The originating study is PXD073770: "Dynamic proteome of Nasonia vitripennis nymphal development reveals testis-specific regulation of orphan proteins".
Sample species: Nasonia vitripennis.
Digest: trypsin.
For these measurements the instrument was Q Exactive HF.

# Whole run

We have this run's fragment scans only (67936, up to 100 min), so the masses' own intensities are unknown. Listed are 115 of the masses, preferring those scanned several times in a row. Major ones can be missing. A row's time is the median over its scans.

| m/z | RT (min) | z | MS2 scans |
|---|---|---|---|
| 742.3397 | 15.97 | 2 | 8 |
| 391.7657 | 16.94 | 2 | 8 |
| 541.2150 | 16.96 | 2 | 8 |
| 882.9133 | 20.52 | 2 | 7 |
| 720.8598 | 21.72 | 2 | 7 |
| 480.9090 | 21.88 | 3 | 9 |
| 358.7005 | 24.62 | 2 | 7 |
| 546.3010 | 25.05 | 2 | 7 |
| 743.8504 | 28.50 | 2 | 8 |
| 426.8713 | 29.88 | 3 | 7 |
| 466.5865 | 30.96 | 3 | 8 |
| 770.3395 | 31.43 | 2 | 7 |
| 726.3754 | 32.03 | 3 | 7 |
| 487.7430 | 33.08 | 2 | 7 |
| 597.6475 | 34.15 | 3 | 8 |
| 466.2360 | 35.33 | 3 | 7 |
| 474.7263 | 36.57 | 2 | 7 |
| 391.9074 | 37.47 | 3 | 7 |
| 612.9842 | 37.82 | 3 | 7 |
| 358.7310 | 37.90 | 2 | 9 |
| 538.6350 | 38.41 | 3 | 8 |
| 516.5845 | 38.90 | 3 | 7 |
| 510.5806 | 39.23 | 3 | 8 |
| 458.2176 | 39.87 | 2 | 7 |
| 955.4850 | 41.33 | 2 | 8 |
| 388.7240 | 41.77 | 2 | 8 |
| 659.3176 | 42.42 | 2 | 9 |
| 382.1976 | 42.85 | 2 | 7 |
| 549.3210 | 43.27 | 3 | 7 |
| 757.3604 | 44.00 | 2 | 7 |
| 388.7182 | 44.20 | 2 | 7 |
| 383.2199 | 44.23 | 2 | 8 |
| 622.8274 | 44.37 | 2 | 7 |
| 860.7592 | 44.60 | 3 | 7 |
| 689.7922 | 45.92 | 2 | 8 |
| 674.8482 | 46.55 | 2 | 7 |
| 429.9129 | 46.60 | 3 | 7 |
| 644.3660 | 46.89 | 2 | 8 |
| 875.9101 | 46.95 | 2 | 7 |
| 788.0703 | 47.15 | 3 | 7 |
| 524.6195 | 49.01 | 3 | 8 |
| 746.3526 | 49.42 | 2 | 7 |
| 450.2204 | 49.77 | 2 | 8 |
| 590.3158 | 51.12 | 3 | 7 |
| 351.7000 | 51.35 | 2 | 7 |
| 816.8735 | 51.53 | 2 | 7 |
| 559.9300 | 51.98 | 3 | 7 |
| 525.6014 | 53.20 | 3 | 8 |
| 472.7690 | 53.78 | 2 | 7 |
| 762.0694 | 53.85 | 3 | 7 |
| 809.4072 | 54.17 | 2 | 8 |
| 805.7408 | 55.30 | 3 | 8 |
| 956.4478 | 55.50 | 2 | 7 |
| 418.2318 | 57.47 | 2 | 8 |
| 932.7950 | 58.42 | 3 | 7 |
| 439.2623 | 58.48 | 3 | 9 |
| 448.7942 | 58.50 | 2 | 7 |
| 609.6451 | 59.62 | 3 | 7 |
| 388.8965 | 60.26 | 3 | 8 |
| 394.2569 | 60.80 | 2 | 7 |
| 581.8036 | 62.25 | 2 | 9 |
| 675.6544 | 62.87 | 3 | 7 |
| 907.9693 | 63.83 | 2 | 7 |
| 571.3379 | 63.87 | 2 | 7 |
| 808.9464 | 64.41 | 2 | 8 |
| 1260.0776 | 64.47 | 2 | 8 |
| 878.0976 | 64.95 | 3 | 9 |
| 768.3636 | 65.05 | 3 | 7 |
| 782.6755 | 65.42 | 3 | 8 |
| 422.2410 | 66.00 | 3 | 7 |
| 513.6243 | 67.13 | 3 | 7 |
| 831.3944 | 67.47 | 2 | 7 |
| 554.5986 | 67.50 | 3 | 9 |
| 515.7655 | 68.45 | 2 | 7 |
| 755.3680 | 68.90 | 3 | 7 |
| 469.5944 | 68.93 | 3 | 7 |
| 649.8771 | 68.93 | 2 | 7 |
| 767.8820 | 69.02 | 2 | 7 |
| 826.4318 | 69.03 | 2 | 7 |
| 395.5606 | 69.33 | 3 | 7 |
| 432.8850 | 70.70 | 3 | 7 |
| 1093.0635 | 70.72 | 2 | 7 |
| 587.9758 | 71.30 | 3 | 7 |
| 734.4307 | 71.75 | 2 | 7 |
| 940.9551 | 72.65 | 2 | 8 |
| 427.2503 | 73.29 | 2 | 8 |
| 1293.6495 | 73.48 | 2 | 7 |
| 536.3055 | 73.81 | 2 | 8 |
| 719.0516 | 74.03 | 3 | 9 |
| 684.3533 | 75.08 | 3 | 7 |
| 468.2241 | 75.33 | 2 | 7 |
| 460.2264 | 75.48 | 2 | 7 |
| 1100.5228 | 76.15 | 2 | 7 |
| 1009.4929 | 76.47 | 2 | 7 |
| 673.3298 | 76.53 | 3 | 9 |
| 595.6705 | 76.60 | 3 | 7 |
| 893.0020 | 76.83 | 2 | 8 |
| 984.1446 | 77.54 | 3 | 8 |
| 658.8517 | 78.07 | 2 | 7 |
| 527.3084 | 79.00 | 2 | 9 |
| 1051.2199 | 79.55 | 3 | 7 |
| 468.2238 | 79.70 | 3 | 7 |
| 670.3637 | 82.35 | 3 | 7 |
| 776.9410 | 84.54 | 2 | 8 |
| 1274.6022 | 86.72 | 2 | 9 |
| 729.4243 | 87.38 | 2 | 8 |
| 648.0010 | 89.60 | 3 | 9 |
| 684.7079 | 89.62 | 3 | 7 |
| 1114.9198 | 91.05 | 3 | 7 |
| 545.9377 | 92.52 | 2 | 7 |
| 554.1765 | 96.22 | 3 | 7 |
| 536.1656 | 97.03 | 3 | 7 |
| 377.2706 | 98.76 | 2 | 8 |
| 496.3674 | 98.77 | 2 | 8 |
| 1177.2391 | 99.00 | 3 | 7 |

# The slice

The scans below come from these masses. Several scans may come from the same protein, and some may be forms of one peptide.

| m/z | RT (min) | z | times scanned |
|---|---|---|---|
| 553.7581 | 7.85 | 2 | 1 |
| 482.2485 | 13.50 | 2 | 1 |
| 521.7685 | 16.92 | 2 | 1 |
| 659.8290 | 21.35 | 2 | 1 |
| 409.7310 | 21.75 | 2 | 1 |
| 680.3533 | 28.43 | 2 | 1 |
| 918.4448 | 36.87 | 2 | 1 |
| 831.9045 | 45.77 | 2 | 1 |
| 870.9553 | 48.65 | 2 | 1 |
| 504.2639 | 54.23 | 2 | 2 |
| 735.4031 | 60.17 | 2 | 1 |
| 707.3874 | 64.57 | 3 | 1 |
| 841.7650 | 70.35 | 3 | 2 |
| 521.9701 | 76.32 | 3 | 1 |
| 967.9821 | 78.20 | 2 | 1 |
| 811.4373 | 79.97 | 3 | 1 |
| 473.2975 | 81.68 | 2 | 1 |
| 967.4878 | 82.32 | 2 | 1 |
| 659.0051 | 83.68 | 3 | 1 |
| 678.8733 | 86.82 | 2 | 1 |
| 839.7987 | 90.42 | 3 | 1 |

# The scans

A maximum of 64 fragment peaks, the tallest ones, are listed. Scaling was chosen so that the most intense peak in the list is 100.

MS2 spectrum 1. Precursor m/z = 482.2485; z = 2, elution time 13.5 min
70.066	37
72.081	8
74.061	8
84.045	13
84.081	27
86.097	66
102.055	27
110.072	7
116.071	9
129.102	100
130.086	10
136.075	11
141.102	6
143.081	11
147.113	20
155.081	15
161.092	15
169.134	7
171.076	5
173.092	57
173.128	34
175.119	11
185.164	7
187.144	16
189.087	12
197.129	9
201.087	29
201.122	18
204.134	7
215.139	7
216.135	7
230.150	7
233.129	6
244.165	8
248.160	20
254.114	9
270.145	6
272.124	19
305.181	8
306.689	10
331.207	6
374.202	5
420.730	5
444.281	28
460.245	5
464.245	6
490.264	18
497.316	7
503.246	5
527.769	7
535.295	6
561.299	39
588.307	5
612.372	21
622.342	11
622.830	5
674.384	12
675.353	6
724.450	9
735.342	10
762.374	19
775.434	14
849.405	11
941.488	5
ID: LSSSQEGVR at M+1
Match confidence: 95%
Annotated peaks:
  72.081 imm. V
  84.045 imm. E-H2O
  86.097 imm. L/I
  102.055 imm. E
  173.128 a2
  175.119 y1
  201.122 b2
  270.145 b3-H2O
  331.207 y3
  460.245 y4
  503.246 b5
  588.307 y5
  675.353 y6
  762.374 y7
  849.405 y8

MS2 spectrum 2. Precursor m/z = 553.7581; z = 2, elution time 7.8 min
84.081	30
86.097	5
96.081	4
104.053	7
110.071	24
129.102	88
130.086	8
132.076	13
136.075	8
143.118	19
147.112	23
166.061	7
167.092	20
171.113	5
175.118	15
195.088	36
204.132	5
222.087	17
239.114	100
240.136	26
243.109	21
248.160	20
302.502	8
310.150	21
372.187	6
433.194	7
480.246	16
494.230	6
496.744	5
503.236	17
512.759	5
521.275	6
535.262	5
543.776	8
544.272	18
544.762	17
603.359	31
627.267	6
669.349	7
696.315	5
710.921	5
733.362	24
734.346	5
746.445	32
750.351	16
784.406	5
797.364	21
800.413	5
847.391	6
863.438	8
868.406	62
ID: THATTDTMTK
Match confidence: 90%
Annotated peaks:
  84.081 imm. K-NH3
  104.053 imm. M
  110.071 imm. H
  129.102 y1-H2O
  130.086 y1-NH3
  147.112 y1
  239.114 b2
  248.160 y2
  310.150 b3
  480.246 y4
  494.230 b5-H2O
  503.236 y9++
  544.762 parent-H2O++
  627.267 b6
  696.315 y6
  797.364 y7
  868.406 y8

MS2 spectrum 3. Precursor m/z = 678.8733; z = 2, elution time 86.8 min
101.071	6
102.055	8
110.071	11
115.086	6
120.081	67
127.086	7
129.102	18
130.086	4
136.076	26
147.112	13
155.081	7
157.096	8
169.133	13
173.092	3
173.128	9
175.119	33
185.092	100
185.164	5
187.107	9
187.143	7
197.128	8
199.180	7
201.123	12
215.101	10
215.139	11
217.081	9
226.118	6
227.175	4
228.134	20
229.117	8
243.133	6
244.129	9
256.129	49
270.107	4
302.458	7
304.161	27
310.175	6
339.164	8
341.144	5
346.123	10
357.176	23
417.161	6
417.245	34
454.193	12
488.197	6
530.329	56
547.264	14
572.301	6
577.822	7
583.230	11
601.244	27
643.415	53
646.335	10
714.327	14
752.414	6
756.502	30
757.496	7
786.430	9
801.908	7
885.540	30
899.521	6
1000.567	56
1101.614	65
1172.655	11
ID: [Acetyl]-AAATDELILLER
Match confidence: 99%
Annotated peaks:
  102.055 imm. E
  155.081 AT-H2O internal
  157.096 a2
  173.092 AT internal
  175.119 y1
  185.092 b2
  199.180 LI-CO internal
  215.139 EL-CO internal
  217.081 TD internal
  226.118 AAT-H2O internal
  227.175 LI internal
  228.134 a3
  243.133 EL internal
  244.129 AAT internal
  256.129 b3
  304.161 y2
  339.164 b4-H2O
  346.123 TDE internal
  357.176 b4
  417.161 ATDE internal
  417.245 y3
  454.193 b5-H2O
  530.329 y4
  577.822 y10-H2O++
  583.230 b6-H2O
  601.244 b6
  643.415 y5
  714.327 b7
  756.502 y6
  885.540 y7
  1000.567 y8
  1101.614 y9
  1172.655 y10

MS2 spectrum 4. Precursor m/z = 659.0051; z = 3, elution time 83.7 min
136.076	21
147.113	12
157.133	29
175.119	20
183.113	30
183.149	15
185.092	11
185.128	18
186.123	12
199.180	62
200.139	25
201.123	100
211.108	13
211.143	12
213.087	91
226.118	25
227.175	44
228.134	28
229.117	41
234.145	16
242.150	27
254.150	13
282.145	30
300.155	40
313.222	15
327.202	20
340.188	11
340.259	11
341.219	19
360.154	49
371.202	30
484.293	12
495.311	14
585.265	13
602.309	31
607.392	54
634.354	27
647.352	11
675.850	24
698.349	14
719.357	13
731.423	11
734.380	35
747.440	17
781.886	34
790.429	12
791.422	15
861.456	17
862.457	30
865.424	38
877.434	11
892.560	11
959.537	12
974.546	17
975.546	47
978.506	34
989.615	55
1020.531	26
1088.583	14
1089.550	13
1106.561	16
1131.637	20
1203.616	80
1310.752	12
ID: EVALPDFPQLMSYIHSK
Match confidence: 99%
Annotated peaks:
  136.076 imm. Y
  147.113 y1
  201.123 a2
  211.108 b2-H2O
  229.117 b2
  234.145 y2
  282.145 b3-H2O
  300.155 b3
  360.154 PDF internal
  371.202 y3
  484.293 y4
  585.265 PDFPQ internal
  602.309 y10++
  647.352 y5
  675.850 y11++
  698.349 PDFPQL internal
  734.380 y6
  781.886 y13++
  865.424 y7
  978.506 y8
  1089.550 y9-NH3
  1106.561 y9
  1203.616 y10

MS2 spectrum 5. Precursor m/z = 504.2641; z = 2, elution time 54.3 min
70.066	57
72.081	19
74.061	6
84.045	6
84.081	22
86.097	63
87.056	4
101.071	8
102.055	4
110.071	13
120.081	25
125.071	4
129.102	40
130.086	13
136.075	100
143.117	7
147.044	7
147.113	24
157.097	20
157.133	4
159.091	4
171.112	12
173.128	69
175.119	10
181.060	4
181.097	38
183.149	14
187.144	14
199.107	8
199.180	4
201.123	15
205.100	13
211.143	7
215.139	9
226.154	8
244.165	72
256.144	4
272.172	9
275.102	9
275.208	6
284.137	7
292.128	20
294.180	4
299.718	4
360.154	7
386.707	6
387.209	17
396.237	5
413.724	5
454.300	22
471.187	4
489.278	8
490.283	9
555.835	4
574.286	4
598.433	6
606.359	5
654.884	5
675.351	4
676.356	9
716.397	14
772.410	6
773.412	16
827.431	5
ID: YQFDPIPK
Match confidence: 99%
Annotated peaks:
  70.066 imm. P
  84.045 imm. Q-NH3
  84.081 imm. K-NH3
  86.097 imm. L/I
  101.071 imm. Q
  120.081 imm. F
  129.102 y1-H2O
  130.086 y1-NH3
  136.075 imm. Y
  147.113 y1
  183.149 PI-CO internal
  211.143 PI internal
  226.154 y2-H2O
  244.165 y2
  275.102 b2-NH3
  292.128 b2
  360.154 FDP internal
  413.724 y7-H2O++
  454.300 y4
  716.397 y6
  827.431 y7-NH3

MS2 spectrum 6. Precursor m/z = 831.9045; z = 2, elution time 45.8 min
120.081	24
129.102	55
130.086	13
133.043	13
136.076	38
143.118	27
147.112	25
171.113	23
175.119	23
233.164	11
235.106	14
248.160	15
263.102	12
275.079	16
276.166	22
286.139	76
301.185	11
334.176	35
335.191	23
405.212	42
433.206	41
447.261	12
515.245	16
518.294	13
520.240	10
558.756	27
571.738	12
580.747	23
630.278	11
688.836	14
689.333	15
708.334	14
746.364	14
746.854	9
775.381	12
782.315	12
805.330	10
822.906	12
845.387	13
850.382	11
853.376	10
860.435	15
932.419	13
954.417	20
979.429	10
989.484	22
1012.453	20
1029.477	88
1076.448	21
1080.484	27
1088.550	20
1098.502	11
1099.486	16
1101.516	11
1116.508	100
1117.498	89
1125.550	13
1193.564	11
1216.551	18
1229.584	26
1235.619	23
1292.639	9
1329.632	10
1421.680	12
ID: GLYLVYTSC[Carbamidomethyl]SEDKK
Match confidence: 98%
Annotated peaks:
  129.102 y1-H2O
  130.086 y1-NH3
  133.043 imm. C(cam)
  136.076 imm. Y
  143.118 a2
  147.112 y1
  171.113 b2
  334.176 b3
  447.261 b4
  746.854 y12++
  822.906 parent-H2O++
  853.376 y7
  954.417 y8
  1099.486 y9-H2O
  1216.551 y10
  1329.632 y11
Likely also present: GLDFISPSHNC[Carbamidomethyl]VSTK [z=2] - y2 248.160, b3 286.139, y3 335.191, b4 433.206, y6 708.334, y8 932.419, y9 1029.477, y10 1116.508

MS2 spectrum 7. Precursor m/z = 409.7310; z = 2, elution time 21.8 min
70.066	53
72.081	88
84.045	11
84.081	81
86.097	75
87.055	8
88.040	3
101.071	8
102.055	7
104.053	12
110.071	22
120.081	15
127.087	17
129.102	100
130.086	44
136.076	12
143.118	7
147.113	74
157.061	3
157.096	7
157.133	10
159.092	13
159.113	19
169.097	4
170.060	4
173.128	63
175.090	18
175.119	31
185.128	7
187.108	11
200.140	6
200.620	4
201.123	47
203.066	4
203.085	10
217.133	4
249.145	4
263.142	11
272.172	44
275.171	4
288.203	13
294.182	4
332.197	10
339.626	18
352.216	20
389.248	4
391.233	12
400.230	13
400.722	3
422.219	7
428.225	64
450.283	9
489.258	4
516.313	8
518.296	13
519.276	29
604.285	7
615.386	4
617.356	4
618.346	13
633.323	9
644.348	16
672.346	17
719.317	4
ID: SIVPSTSK
Match confidence: 80%
Annotated peaks:
  70.066 imm. P
  72.081 imm. V
  84.081 imm. K-NH3
  86.097 imm. L/I
  129.102 y1-H2O
  130.086 y1-NH3
  147.113 y1
  173.128 a2
  201.123 b2
  400.722 parent-H2O++
  422.219 y4
  519.276 y5
  618.346 y6
  672.346 b7

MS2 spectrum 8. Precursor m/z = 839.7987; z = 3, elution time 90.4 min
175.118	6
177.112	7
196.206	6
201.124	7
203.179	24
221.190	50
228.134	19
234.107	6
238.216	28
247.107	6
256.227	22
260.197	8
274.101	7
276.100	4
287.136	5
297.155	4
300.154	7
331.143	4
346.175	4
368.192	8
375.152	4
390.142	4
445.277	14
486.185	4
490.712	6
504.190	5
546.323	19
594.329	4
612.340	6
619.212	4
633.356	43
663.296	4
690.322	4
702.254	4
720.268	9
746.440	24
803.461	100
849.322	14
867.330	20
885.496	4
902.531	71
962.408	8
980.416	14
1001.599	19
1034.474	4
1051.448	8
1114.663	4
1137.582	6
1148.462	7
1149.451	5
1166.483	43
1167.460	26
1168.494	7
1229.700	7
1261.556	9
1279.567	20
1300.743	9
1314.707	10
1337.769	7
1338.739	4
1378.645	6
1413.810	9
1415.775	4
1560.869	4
ID: none found

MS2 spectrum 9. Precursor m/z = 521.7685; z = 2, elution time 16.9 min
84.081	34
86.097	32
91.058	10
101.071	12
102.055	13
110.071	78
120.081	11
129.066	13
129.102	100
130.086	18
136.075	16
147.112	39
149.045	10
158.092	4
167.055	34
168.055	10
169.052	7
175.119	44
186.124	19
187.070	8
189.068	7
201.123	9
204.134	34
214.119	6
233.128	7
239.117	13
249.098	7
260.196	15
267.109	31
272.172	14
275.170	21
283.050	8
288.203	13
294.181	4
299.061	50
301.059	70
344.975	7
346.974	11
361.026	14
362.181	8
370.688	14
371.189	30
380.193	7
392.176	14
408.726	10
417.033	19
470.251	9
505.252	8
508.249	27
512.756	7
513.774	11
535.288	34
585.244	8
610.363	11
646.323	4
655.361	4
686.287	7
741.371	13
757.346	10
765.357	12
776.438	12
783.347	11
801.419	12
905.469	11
ID: HELQPYAGK
Match confidence: 99%
Annotated peaks:
  84.081 imm. K-NH3
  86.097 imm. L/I
  101.071 imm. Q
  102.055 imm. E
  110.071 imm. H
  129.102 y1-H2O
  130.086 y1-NH3
  136.075 imm. Y
  147.112 y1
  186.124 y2-H2O
  204.134 y2
  239.117 a2
  249.098 b2-H2O
  267.109 b2
  275.170 y3
  362.181 b3-H2O
  371.189 ELQ internal
  380.193 b3
  508.249 b4
  512.756 parent-H2O++
  535.288 y5
  646.323 y6-NH3
  776.438 y7
  905.469 y8

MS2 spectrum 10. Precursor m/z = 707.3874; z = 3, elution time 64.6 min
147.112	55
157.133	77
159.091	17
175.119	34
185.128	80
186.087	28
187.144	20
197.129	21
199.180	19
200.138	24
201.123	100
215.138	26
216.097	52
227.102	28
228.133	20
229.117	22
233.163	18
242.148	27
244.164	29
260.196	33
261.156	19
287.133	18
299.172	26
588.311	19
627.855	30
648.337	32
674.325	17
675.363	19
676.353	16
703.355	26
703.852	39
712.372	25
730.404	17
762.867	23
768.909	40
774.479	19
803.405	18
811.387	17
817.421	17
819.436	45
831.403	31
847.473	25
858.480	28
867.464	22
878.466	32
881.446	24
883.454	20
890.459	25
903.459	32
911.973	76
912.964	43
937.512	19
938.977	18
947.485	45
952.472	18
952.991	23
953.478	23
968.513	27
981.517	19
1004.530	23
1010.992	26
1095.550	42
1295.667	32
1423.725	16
ID: LAIGQTLQSINNHNQDILK
Match confidence: 99%
Annotated peaks:
  147.112 y1
  157.133 a2
  185.128 b2
  186.087 GQ internal
  187.144 y3++
  197.129 TL-H2O internal
  200.138 IN-CO internal
  201.123 SI internal
  215.138 TL internal
  216.097 QS internal
  228.133 IN internal
  229.117 DI internal
  242.148 LQ internal
  260.196 y2
  287.133 GQT internal
  299.172 IGQ internal
  648.337 y11++
  703.355 y12-H2O++
  703.852 y12-NH3++
  712.372 y12++
  730.404 y6
  768.909 y13++
  819.436 y14++
  867.464 y7
  883.454 y15++
  903.459 y16-NH3++
  911.973 y16++
  968.513 y17++
  981.517 y8
  1095.550 y9
  1295.667 y11
  1423.725 y12

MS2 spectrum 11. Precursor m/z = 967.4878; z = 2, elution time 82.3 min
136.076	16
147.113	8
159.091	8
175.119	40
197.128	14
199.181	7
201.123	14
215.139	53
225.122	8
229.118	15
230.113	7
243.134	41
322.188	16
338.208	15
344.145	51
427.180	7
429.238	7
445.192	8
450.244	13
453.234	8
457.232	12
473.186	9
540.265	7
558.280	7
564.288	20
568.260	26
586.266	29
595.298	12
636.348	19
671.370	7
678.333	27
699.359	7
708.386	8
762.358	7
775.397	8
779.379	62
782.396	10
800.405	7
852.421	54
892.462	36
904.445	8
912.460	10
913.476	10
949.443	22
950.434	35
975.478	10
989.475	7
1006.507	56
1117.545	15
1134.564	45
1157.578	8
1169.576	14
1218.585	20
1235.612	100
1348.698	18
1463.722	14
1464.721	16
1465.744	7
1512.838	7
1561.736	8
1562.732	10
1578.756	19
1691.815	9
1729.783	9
ID: EILDDITQNLTNNQFR
Match confidence: 99%
Annotated peaks:
  175.119 y1
  201.123 LD-CO internal
  215.139 a2
  225.122 b2-H2O
  229.118 LD internal
  230.113 TQ internal
  243.134 b2
  322.188 y2
  338.208 b3-H2O
  344.145 LDD internal
  445.192 DDIT internal
  450.244 y3
  453.234 b4-H2O
  457.232 ILDD internal
  558.280 a5
  564.288 y4
  568.260 b5-H2O
  586.266 b5
  678.333 y5
  699.359 b6
  762.358 y6-NH3
  779.379 y6
  782.396 b7-H2O
  800.405 b7
  892.462 y7
  989.475 y8-NH3
  1006.507 y8
  1117.545 y9-NH3
  1134.564 y9
  1218.585 y10-NH3
  1235.612 y10
  1348.698 y11
  1463.722 y12
  1464.721 y12 isotope
  1561.736 y13-NH3
  1562.732 y13-NH3 isotope
  1578.756 y13

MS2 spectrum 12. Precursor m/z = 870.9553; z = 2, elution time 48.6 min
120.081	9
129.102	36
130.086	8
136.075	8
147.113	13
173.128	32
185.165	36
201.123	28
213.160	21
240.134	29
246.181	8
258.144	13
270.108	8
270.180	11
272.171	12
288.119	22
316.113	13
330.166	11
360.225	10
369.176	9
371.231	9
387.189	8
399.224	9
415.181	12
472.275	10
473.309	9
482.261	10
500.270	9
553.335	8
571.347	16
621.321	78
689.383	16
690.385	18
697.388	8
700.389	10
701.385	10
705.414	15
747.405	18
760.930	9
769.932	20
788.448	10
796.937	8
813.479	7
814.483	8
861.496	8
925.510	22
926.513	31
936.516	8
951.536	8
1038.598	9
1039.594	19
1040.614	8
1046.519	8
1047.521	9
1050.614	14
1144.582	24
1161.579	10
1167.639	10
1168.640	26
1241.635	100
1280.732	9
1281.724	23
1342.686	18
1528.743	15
ID: VIGETPPTAEQLEQTK
Match confidence: 90%
Annotated peaks:
  129.102 y1-H2O
  130.086 y1-NH3
  147.113 y1
  185.165 a2
  213.160 b2
  270.108 GET-H2O internal
  270.180 b3
  288.119 GET internal
  399.224 b4
  472.275 a5
  482.261 b5-H2O
  500.270 b5
  621.321 y11++
  1047.521 y9
  1144.582 y10
  1241.635 y11
  1342.686 y12
  1528.743 y14
Likely also present: TVEKLEIHVSELNVK [z=2] - b2 201.123, y2 246.181, b3 330.166, y3 360.225, y4 473.309, b5 571.347, y6 689.383, b6 700.389, y7 788.448, y8 925.510, y9 1038.598, y10 1167.639

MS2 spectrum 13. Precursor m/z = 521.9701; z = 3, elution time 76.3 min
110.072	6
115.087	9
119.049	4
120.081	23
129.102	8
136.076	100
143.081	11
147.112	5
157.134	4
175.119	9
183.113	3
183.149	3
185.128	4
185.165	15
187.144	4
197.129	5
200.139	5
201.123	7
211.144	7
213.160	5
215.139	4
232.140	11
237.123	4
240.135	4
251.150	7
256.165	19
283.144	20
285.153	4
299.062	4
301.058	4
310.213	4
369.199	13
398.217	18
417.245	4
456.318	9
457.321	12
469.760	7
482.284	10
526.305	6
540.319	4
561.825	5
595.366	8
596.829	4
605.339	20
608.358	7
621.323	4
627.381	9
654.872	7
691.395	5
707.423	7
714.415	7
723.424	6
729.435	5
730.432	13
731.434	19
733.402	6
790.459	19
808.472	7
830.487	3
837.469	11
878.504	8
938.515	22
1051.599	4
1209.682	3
ID: AALVSAITNQLLHGR
Match confidence: 99%
Annotated peaks:
  110.072 imm. H
  115.087 a2
  143.081 b2
  175.119 y1
  232.140 y2
  256.165 b3
  369.199 y3
  469.760 y8++
  482.284 y4
  526.305 y9++
  561.825 y10++
  595.366 y5
  596.829 y11-NH3++
  605.339 y11++
  654.872 y12++
  723.424 y6
  837.469 y7
  938.515 y8
  1051.599 y9

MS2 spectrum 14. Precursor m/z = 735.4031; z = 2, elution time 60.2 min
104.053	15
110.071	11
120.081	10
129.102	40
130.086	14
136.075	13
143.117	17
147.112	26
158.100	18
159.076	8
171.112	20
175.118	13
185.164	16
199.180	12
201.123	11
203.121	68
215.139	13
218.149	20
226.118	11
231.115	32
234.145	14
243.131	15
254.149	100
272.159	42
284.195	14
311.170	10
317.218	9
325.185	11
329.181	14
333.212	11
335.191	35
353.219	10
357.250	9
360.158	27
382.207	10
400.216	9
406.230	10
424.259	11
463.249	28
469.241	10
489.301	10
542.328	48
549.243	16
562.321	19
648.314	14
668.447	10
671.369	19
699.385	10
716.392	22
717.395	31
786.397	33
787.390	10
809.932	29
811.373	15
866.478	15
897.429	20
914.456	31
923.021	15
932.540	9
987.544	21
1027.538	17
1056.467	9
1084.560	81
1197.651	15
ID: ASLLGLQDEPQVAK at M+1
Match confidence: 99%
Annotated peaks:
  129.102 y1-H2O
  130.086 y1-NH3
  147.112 y1
  159.076 b2
  201.123 y2-NH3
  218.149 y2
  254.149 b3-H2O
  272.159 b3
  284.195 LLG internal
  317.218 y3
  325.185 PQV internal
  424.259 b5-H2O
  542.328 y5
  671.369 y6
  699.385 y13++
  786.397 y7
  897.429 y8-NH3
  914.456 y8
  1027.538 y9
  1084.560 y10
  1197.651 y11

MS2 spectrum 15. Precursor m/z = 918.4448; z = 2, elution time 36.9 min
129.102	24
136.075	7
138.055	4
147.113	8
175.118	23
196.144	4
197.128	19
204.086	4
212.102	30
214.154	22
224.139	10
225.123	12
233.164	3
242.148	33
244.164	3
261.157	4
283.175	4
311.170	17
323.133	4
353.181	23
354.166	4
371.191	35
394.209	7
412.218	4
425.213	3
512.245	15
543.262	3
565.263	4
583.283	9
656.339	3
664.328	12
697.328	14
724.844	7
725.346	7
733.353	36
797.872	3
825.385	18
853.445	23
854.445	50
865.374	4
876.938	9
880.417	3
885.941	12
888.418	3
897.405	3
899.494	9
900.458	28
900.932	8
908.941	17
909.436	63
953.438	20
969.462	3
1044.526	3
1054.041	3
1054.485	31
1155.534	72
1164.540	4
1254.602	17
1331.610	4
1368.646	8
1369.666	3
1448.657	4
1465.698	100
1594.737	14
ID: QLEPNVTTQQNASSYR
Match confidence: 99%
Annotated peaks:
  136.075 imm. Y
  175.118 y1
  212.102 PN internal
  214.154 a2
  224.139 b2-H2O
  225.123 b2-NH3
  242.148 b2
  311.170 PNV internal
  353.181 b3-H2O
  354.166 b3-NH3
  371.191 b3
  412.218 PNVT internal
  425.213 y3
  512.245 y4
  565.263 b5-NH3
  583.283 y5
  664.328 b6-NH3
  697.328 y6
  724.844 y13-NH3++
  725.346 y13-NH3++ isotope
  733.353 y13++
  797.872 y14++
  825.385 y7
  909.436 parent-H2O++
  953.438 y8
  1054.485 y9
  1155.534 y10
  1254.602 y11
  1368.646 y12
  1465.698 y13
  1594.737 y14

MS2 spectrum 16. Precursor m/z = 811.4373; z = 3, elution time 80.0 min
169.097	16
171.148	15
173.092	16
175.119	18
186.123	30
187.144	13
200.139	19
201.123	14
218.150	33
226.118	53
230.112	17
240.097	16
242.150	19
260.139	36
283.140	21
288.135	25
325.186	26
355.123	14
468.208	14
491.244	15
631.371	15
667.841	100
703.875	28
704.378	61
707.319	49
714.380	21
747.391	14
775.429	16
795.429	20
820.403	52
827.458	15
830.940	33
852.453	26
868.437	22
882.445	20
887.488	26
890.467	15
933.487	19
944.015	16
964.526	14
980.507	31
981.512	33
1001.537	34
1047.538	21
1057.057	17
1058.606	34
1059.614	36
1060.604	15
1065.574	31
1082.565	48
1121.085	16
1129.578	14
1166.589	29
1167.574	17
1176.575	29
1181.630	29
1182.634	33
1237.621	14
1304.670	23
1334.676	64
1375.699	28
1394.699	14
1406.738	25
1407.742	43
ID: not identified
Several fragments fit a peptide of similar m/z: ATQQDLLATIAKENIISEASDAK [z=3] - b2 173.092, y2 218.150, y5 491.244, y7 707.319, y8 820.403, y9 933.487, y10 1047.538, y11 1176.575, y12 1304.670, y13 1375.699

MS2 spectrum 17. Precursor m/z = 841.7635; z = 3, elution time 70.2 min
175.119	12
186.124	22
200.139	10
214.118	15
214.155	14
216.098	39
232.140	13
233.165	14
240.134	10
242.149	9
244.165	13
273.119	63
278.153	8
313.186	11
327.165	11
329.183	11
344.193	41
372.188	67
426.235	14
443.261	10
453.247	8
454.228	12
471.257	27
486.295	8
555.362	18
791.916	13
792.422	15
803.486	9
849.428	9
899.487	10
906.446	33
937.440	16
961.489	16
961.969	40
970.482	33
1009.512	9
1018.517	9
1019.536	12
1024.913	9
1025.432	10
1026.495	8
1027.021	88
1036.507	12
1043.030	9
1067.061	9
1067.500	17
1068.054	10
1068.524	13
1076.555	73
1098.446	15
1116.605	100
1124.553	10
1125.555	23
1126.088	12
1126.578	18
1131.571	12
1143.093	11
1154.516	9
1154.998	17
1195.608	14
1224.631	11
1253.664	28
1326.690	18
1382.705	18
ID: SANVVIQNDSIEHPSEFTPLIGR
Match confidence: 99%
Annotated peaks:
  175.119 y1
  186.124 NV-CO internal
  214.118 NV internal
  214.155 IQ-CO internal
  232.140 y2
  242.149 IQ internal
  273.119 b3
  313.186 NVV internal
  344.193 a4
  372.188 b4
  443.261 a5
  453.247 b5-H2O
  454.228 b5-NH3
  471.257 b5
  555.362 y5
  791.916 y14++
  792.422 y14++ isotope
  849.428 y15++
  906.446 y16++
  961.969 y17-NH3++
  970.482 y17++
  1018.517 y18-NH3++
  1027.021 y18++
  1076.555 y19++
  1116.605 y10
  1124.553 b11-NH3
  1126.088 y20++
  1253.664 y11
  1382.705 y12

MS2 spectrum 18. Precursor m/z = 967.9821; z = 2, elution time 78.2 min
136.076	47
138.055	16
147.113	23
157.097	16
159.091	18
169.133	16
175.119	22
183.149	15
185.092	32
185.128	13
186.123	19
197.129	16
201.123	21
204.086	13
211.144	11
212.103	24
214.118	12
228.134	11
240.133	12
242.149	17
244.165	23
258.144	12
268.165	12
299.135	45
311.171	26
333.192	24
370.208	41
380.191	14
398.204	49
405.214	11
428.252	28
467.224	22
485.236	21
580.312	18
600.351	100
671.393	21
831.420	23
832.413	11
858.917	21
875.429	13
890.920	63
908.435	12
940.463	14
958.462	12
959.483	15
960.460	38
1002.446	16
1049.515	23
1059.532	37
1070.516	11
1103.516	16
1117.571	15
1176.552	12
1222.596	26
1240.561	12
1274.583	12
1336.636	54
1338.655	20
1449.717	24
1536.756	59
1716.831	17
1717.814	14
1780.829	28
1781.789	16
ID: SPNVSINYVEC[Carbamidomethyl]APGLWK at M+1
Match confidence: 99%
Annotated peaks:
  136.076 imm. Y
  147.113 y1
  157.097 a2
  159.091 imm. W
  185.092 b2
  186.123 NV-CO internal
  201.123 SI internal
  212.103 PN internal
  214.118 NV internal
  228.134 IN internal
  268.165 PGL internal
  299.135 b3
  311.171 PNV internal
  333.192 y2
  370.208 a4
  380.191 b4-H2O
  398.204 b4
  467.224 b5-H2O
  485.236 b5
  580.312 b6-H2O
  600.351 y5
  671.393 y6
  831.420 y7
  875.429 b8
  958.462 parent-H2O++
  960.460 y8
  1059.532 y9
  1222.596 y10
  1336.636 y11
  1449.717 y12
  1536.756 y13

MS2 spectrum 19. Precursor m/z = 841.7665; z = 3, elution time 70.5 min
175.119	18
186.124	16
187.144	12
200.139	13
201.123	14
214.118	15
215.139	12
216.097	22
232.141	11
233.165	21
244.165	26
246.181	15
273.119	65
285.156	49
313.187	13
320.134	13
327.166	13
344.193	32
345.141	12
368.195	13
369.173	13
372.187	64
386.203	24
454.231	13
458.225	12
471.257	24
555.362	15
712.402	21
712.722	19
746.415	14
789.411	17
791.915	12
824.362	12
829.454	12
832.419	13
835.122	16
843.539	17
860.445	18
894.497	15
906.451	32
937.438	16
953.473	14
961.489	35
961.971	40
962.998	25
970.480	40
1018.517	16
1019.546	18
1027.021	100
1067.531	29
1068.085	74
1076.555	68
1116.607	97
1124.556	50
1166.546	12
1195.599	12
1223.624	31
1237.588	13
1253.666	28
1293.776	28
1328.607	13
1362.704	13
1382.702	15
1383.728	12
The same precursor as scan 17 and at about the same time. The peaks in common include that scan's y10, y11, y12, y14++, y16++, y17++, y18++ and y19++.
ID: SANVVIQNDSIEHPSEFTPLIGR
Match confidence: 99%
Annotated peaks:
  175.119 y1
  186.124 NV-CO internal
  201.123 SI internal
  214.118 NV internal
  232.141 y2
  273.119 b3
  285.156 ANV internal
  313.187 NVV internal
  344.193 a4
  372.187 b4
  454.231 b5-NH3
  471.257 b5
  555.362 y5
  712.402 b7
  791.915 y14++
  906.451 y16++
  961.971 y17-NH3++
  970.480 y17++
  1018.517 y18-NH3++
  1019.546 y9
  1027.021 y18++
  1076.555 y19++
  1116.607 y10
  1124.556 b11-NH3
  1253.666 y11
  1382.702 y12

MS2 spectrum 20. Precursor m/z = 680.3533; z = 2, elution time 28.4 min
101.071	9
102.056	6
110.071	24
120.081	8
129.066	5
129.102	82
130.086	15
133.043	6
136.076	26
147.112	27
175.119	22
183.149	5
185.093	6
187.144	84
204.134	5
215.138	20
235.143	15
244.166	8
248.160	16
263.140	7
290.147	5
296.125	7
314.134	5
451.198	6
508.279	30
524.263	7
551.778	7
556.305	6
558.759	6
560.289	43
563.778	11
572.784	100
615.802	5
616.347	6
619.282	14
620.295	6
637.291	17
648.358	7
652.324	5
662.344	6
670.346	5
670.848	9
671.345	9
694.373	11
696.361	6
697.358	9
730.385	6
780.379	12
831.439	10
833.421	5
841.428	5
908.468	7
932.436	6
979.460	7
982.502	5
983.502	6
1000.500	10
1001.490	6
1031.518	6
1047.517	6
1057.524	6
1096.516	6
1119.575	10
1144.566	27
ID: TLPSEHSVPYTK at M+1
Match confidence: 99%
Annotated peaks:
  102.056 imm. E
  110.071 imm. H
  129.102 y1-H2O
  130.086 y1-NH3
  136.076 imm. Y
  147.112 y1
  185.093 PS internal
  187.144 a2
  215.138 b2
  248.160 y2
  296.125 PSE-H2O internal
  314.134 PSE internal
  508.279 y4
  524.263 y9++
  563.778 y10-H2O++
  572.784 y10++
  637.291 PSEHSV internal
  670.848 parent-H2O++
  671.345 parent-NH3++
  694.373 y6
  831.439 y7
  833.421 b8-H2O
  1047.517 y9
  1144.566 y10

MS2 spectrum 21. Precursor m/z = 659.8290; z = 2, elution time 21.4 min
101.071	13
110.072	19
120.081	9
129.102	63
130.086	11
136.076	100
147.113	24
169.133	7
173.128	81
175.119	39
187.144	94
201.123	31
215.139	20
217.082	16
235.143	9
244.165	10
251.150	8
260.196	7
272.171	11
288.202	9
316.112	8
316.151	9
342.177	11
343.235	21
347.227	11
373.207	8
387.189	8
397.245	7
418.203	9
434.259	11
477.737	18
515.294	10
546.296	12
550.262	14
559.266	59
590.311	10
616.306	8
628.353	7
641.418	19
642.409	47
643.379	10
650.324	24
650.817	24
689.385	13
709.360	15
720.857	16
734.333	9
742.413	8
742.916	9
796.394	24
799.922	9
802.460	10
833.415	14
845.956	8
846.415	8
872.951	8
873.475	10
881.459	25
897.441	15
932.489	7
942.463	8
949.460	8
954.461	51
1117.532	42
ID: SLYGTSYKNER at M+1
Match confidence: 99%
Annotated peaks:
  136.076 imm. Y
  173.128 a2
  175.119 y1
  201.123 b2
  418.203 y3
  477.737 y8++
  546.296 y4
  550.262 y9-H2O++
  559.266 y9++
  650.324 parent-H2O++
  650.817 parent-NH3++
  709.360 y5
  796.394 y6
  897.441 y7
  954.461 y8
  1117.532 y9

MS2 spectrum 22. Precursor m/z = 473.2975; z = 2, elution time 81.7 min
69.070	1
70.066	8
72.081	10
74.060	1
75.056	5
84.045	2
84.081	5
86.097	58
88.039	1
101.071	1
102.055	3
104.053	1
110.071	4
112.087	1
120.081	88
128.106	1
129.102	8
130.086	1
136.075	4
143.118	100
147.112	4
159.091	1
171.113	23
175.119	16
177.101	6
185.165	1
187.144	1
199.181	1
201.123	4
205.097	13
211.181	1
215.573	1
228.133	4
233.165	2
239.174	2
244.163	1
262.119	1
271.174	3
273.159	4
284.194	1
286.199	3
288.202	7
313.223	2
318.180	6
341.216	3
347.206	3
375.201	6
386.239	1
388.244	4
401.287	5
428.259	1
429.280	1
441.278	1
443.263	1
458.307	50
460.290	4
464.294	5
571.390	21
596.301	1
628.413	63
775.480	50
ID: GIFGLGLIR
Match confidence: 99%
Annotated peaks:
  86.097 imm. L/I
  112.087 imm. R-NH3
  120.081 imm. F
  143.118 a2
  171.113 b2
  175.119 y1
  177.101 FG-CO internal
  205.097 FG internal
  228.133 GLG internal
  271.174 y2-NH3
  284.194 LGL internal
  286.199 y5++
  288.202 y2
  318.180 b3
  341.216 GLGL internal
  347.206 a4
  375.201 b4
  388.244 y7++
  401.287 y3
  441.278 y4-NH3
  458.307 y4
  464.294 parent-H2O++
  571.390 y5
  628.413 y6
  775.480 y7

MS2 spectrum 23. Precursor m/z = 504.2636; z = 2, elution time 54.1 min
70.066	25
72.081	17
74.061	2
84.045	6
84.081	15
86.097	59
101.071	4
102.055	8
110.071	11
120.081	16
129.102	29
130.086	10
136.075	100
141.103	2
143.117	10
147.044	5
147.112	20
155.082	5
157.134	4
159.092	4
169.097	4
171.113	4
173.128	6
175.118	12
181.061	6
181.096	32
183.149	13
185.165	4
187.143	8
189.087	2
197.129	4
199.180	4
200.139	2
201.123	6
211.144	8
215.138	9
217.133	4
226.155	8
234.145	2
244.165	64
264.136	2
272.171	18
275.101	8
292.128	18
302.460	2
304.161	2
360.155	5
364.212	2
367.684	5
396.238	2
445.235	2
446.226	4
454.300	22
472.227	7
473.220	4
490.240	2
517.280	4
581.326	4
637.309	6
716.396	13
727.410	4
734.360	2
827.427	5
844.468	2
The same precursor as scan 5 and at about the same time. Recurring here: that scan's b2, y1, y2, y4 and y6.
ID: YQFDPIPK
Match confidence: 99%
Annotated peaks:
  70.066 imm. P
  84.045 imm. Q-NH3
  84.081 imm. K-NH3
  86.097 imm. L/I
  101.071 imm. Q
  120.081 imm. F
  129.102 y1-H2O
  130.086 y1-NH3
  136.075 imm. Y
  147.112 y1
  183.149 PI-CO internal
  211.144 PI internal
  226.155 y2-H2O
  244.165 y2
  264.136 a2
  275.101 b2-NH3
  292.128 b2
  360.155 FDP internal
  454.300 y4
  716.396 y6
  827.427 y7-NH3

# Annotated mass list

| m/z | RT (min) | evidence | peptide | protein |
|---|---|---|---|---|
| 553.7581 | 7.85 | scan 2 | THATTDTMTK | Proteasome-associated protein ECM29 homolog (A0A7M7QAH5) |
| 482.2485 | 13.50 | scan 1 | LSSSQEGVR at M+1 | Proteasome-associated protein ECM29 homolog (A0A7M7QAH5) |
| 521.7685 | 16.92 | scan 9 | HELQPYAGK | Proteasome-associated protein ECM29 homolog (A0A7M7QAH5) |
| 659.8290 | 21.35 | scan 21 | SLYGTSYKNER at M+1 | Proteasome-associated protein ECM29 homolog (A0A7M7QAH5) |
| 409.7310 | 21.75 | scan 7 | SIVPSTSK (uncertain) | Proteasome-associated protein ECM29 homolog (A0A7M7QAH5), if the peptide is right |
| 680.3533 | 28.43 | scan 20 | TLPSEHSVPYTK at M+1 | Proteasome-associated protein ECM29 homolog (A0A7M7QAH5) |
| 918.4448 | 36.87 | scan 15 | QLEPNVTTQQNASSYR | CAF17 C-terminal domain-containing protein (A0A7M7Q475) |
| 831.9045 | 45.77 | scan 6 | GLYLVYTSC[Carbamidomethyl]SEDKK | Proteasome-associated protein ECM29 homolog (A0A7M7QAH5) |
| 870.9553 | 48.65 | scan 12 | VIGETPPTAEQLEQTK | Proteasome-associated protein ECM29 homolog (A0A7M7QAH5) |
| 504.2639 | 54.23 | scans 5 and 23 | YQFDPIPK | Proteasome-associated protein ECM29 homolog (A0A7M7QAH5) |
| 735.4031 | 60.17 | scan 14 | ASLLGLQDEPQVAK at M+1 | Proteasome-associated protein ECM29 homolog (A0A7M7QAH5) |
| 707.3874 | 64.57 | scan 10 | LAIGQTLQSINNHNQDILK | Proteasome-associated protein ECM29 homolog (A0A7M7QAH5) |
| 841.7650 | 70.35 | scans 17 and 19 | SANVVIQNDSIEHPSEFTPLIGR | Proteasome-associated protein ECM29 homolog (A0A7M7QAH5) |
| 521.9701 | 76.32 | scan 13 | AALVSAITNQLLHGR | Proteasome-associated protein ECM29 homolog (A0A7M7QAH5) |
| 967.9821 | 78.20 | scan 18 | SPNVSINYVEC[Carbamidomethyl]APGLWK at M+1 | Proteasome-associated protein ECM29 homolog (A0A7M7QAH5) |
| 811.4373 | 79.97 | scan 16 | unknown | - |
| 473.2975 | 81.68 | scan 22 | GIFGLGLIR | CAF17 C-terminal domain-containing protein (A0A7M7Q475) |
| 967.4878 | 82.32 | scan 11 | EILDDITQNLTNNQFR | Proteasome-associated protein ECM29 homolog (A0A7M7QAH5) |
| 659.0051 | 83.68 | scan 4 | EVALPDFPQLMSYIHSK | Proteasome-associated protein ECM29 homolog (A0A7M7QAH5) |
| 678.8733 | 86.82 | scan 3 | [Acetyl]-AAATDELILLER | Proteasome-associated protein ECM29 homolog (A0A7M7QAH5) |
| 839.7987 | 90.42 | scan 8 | unknown | - |

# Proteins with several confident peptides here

- Scans 1, 2, 3, 4, 5, 6, 9, 10, 11, 12, 13, 14, 17, 18, 19, 20, 21 and 23: 16 peptides of Proteasome-associated protein ECM29 homolog (A0A7M7QAH5). These scans cover residues 2-13, 42-50, 153-166, 214-229, 522-532, 539-555, 594-616, 888-899, 973-1001, 1095-1102, 1128-1143, 1158-1174, 1306-1315, 1361-1369 and 1426-1444 of its 1812 residues. Scan 7 may belong here too.
- Scans 15 and 22: 2 peptides of CAF17 C-terminal domain-containing protein (A0A7M7Q475). These scans cover residues 221-236 and 330-338 of its 379 residues.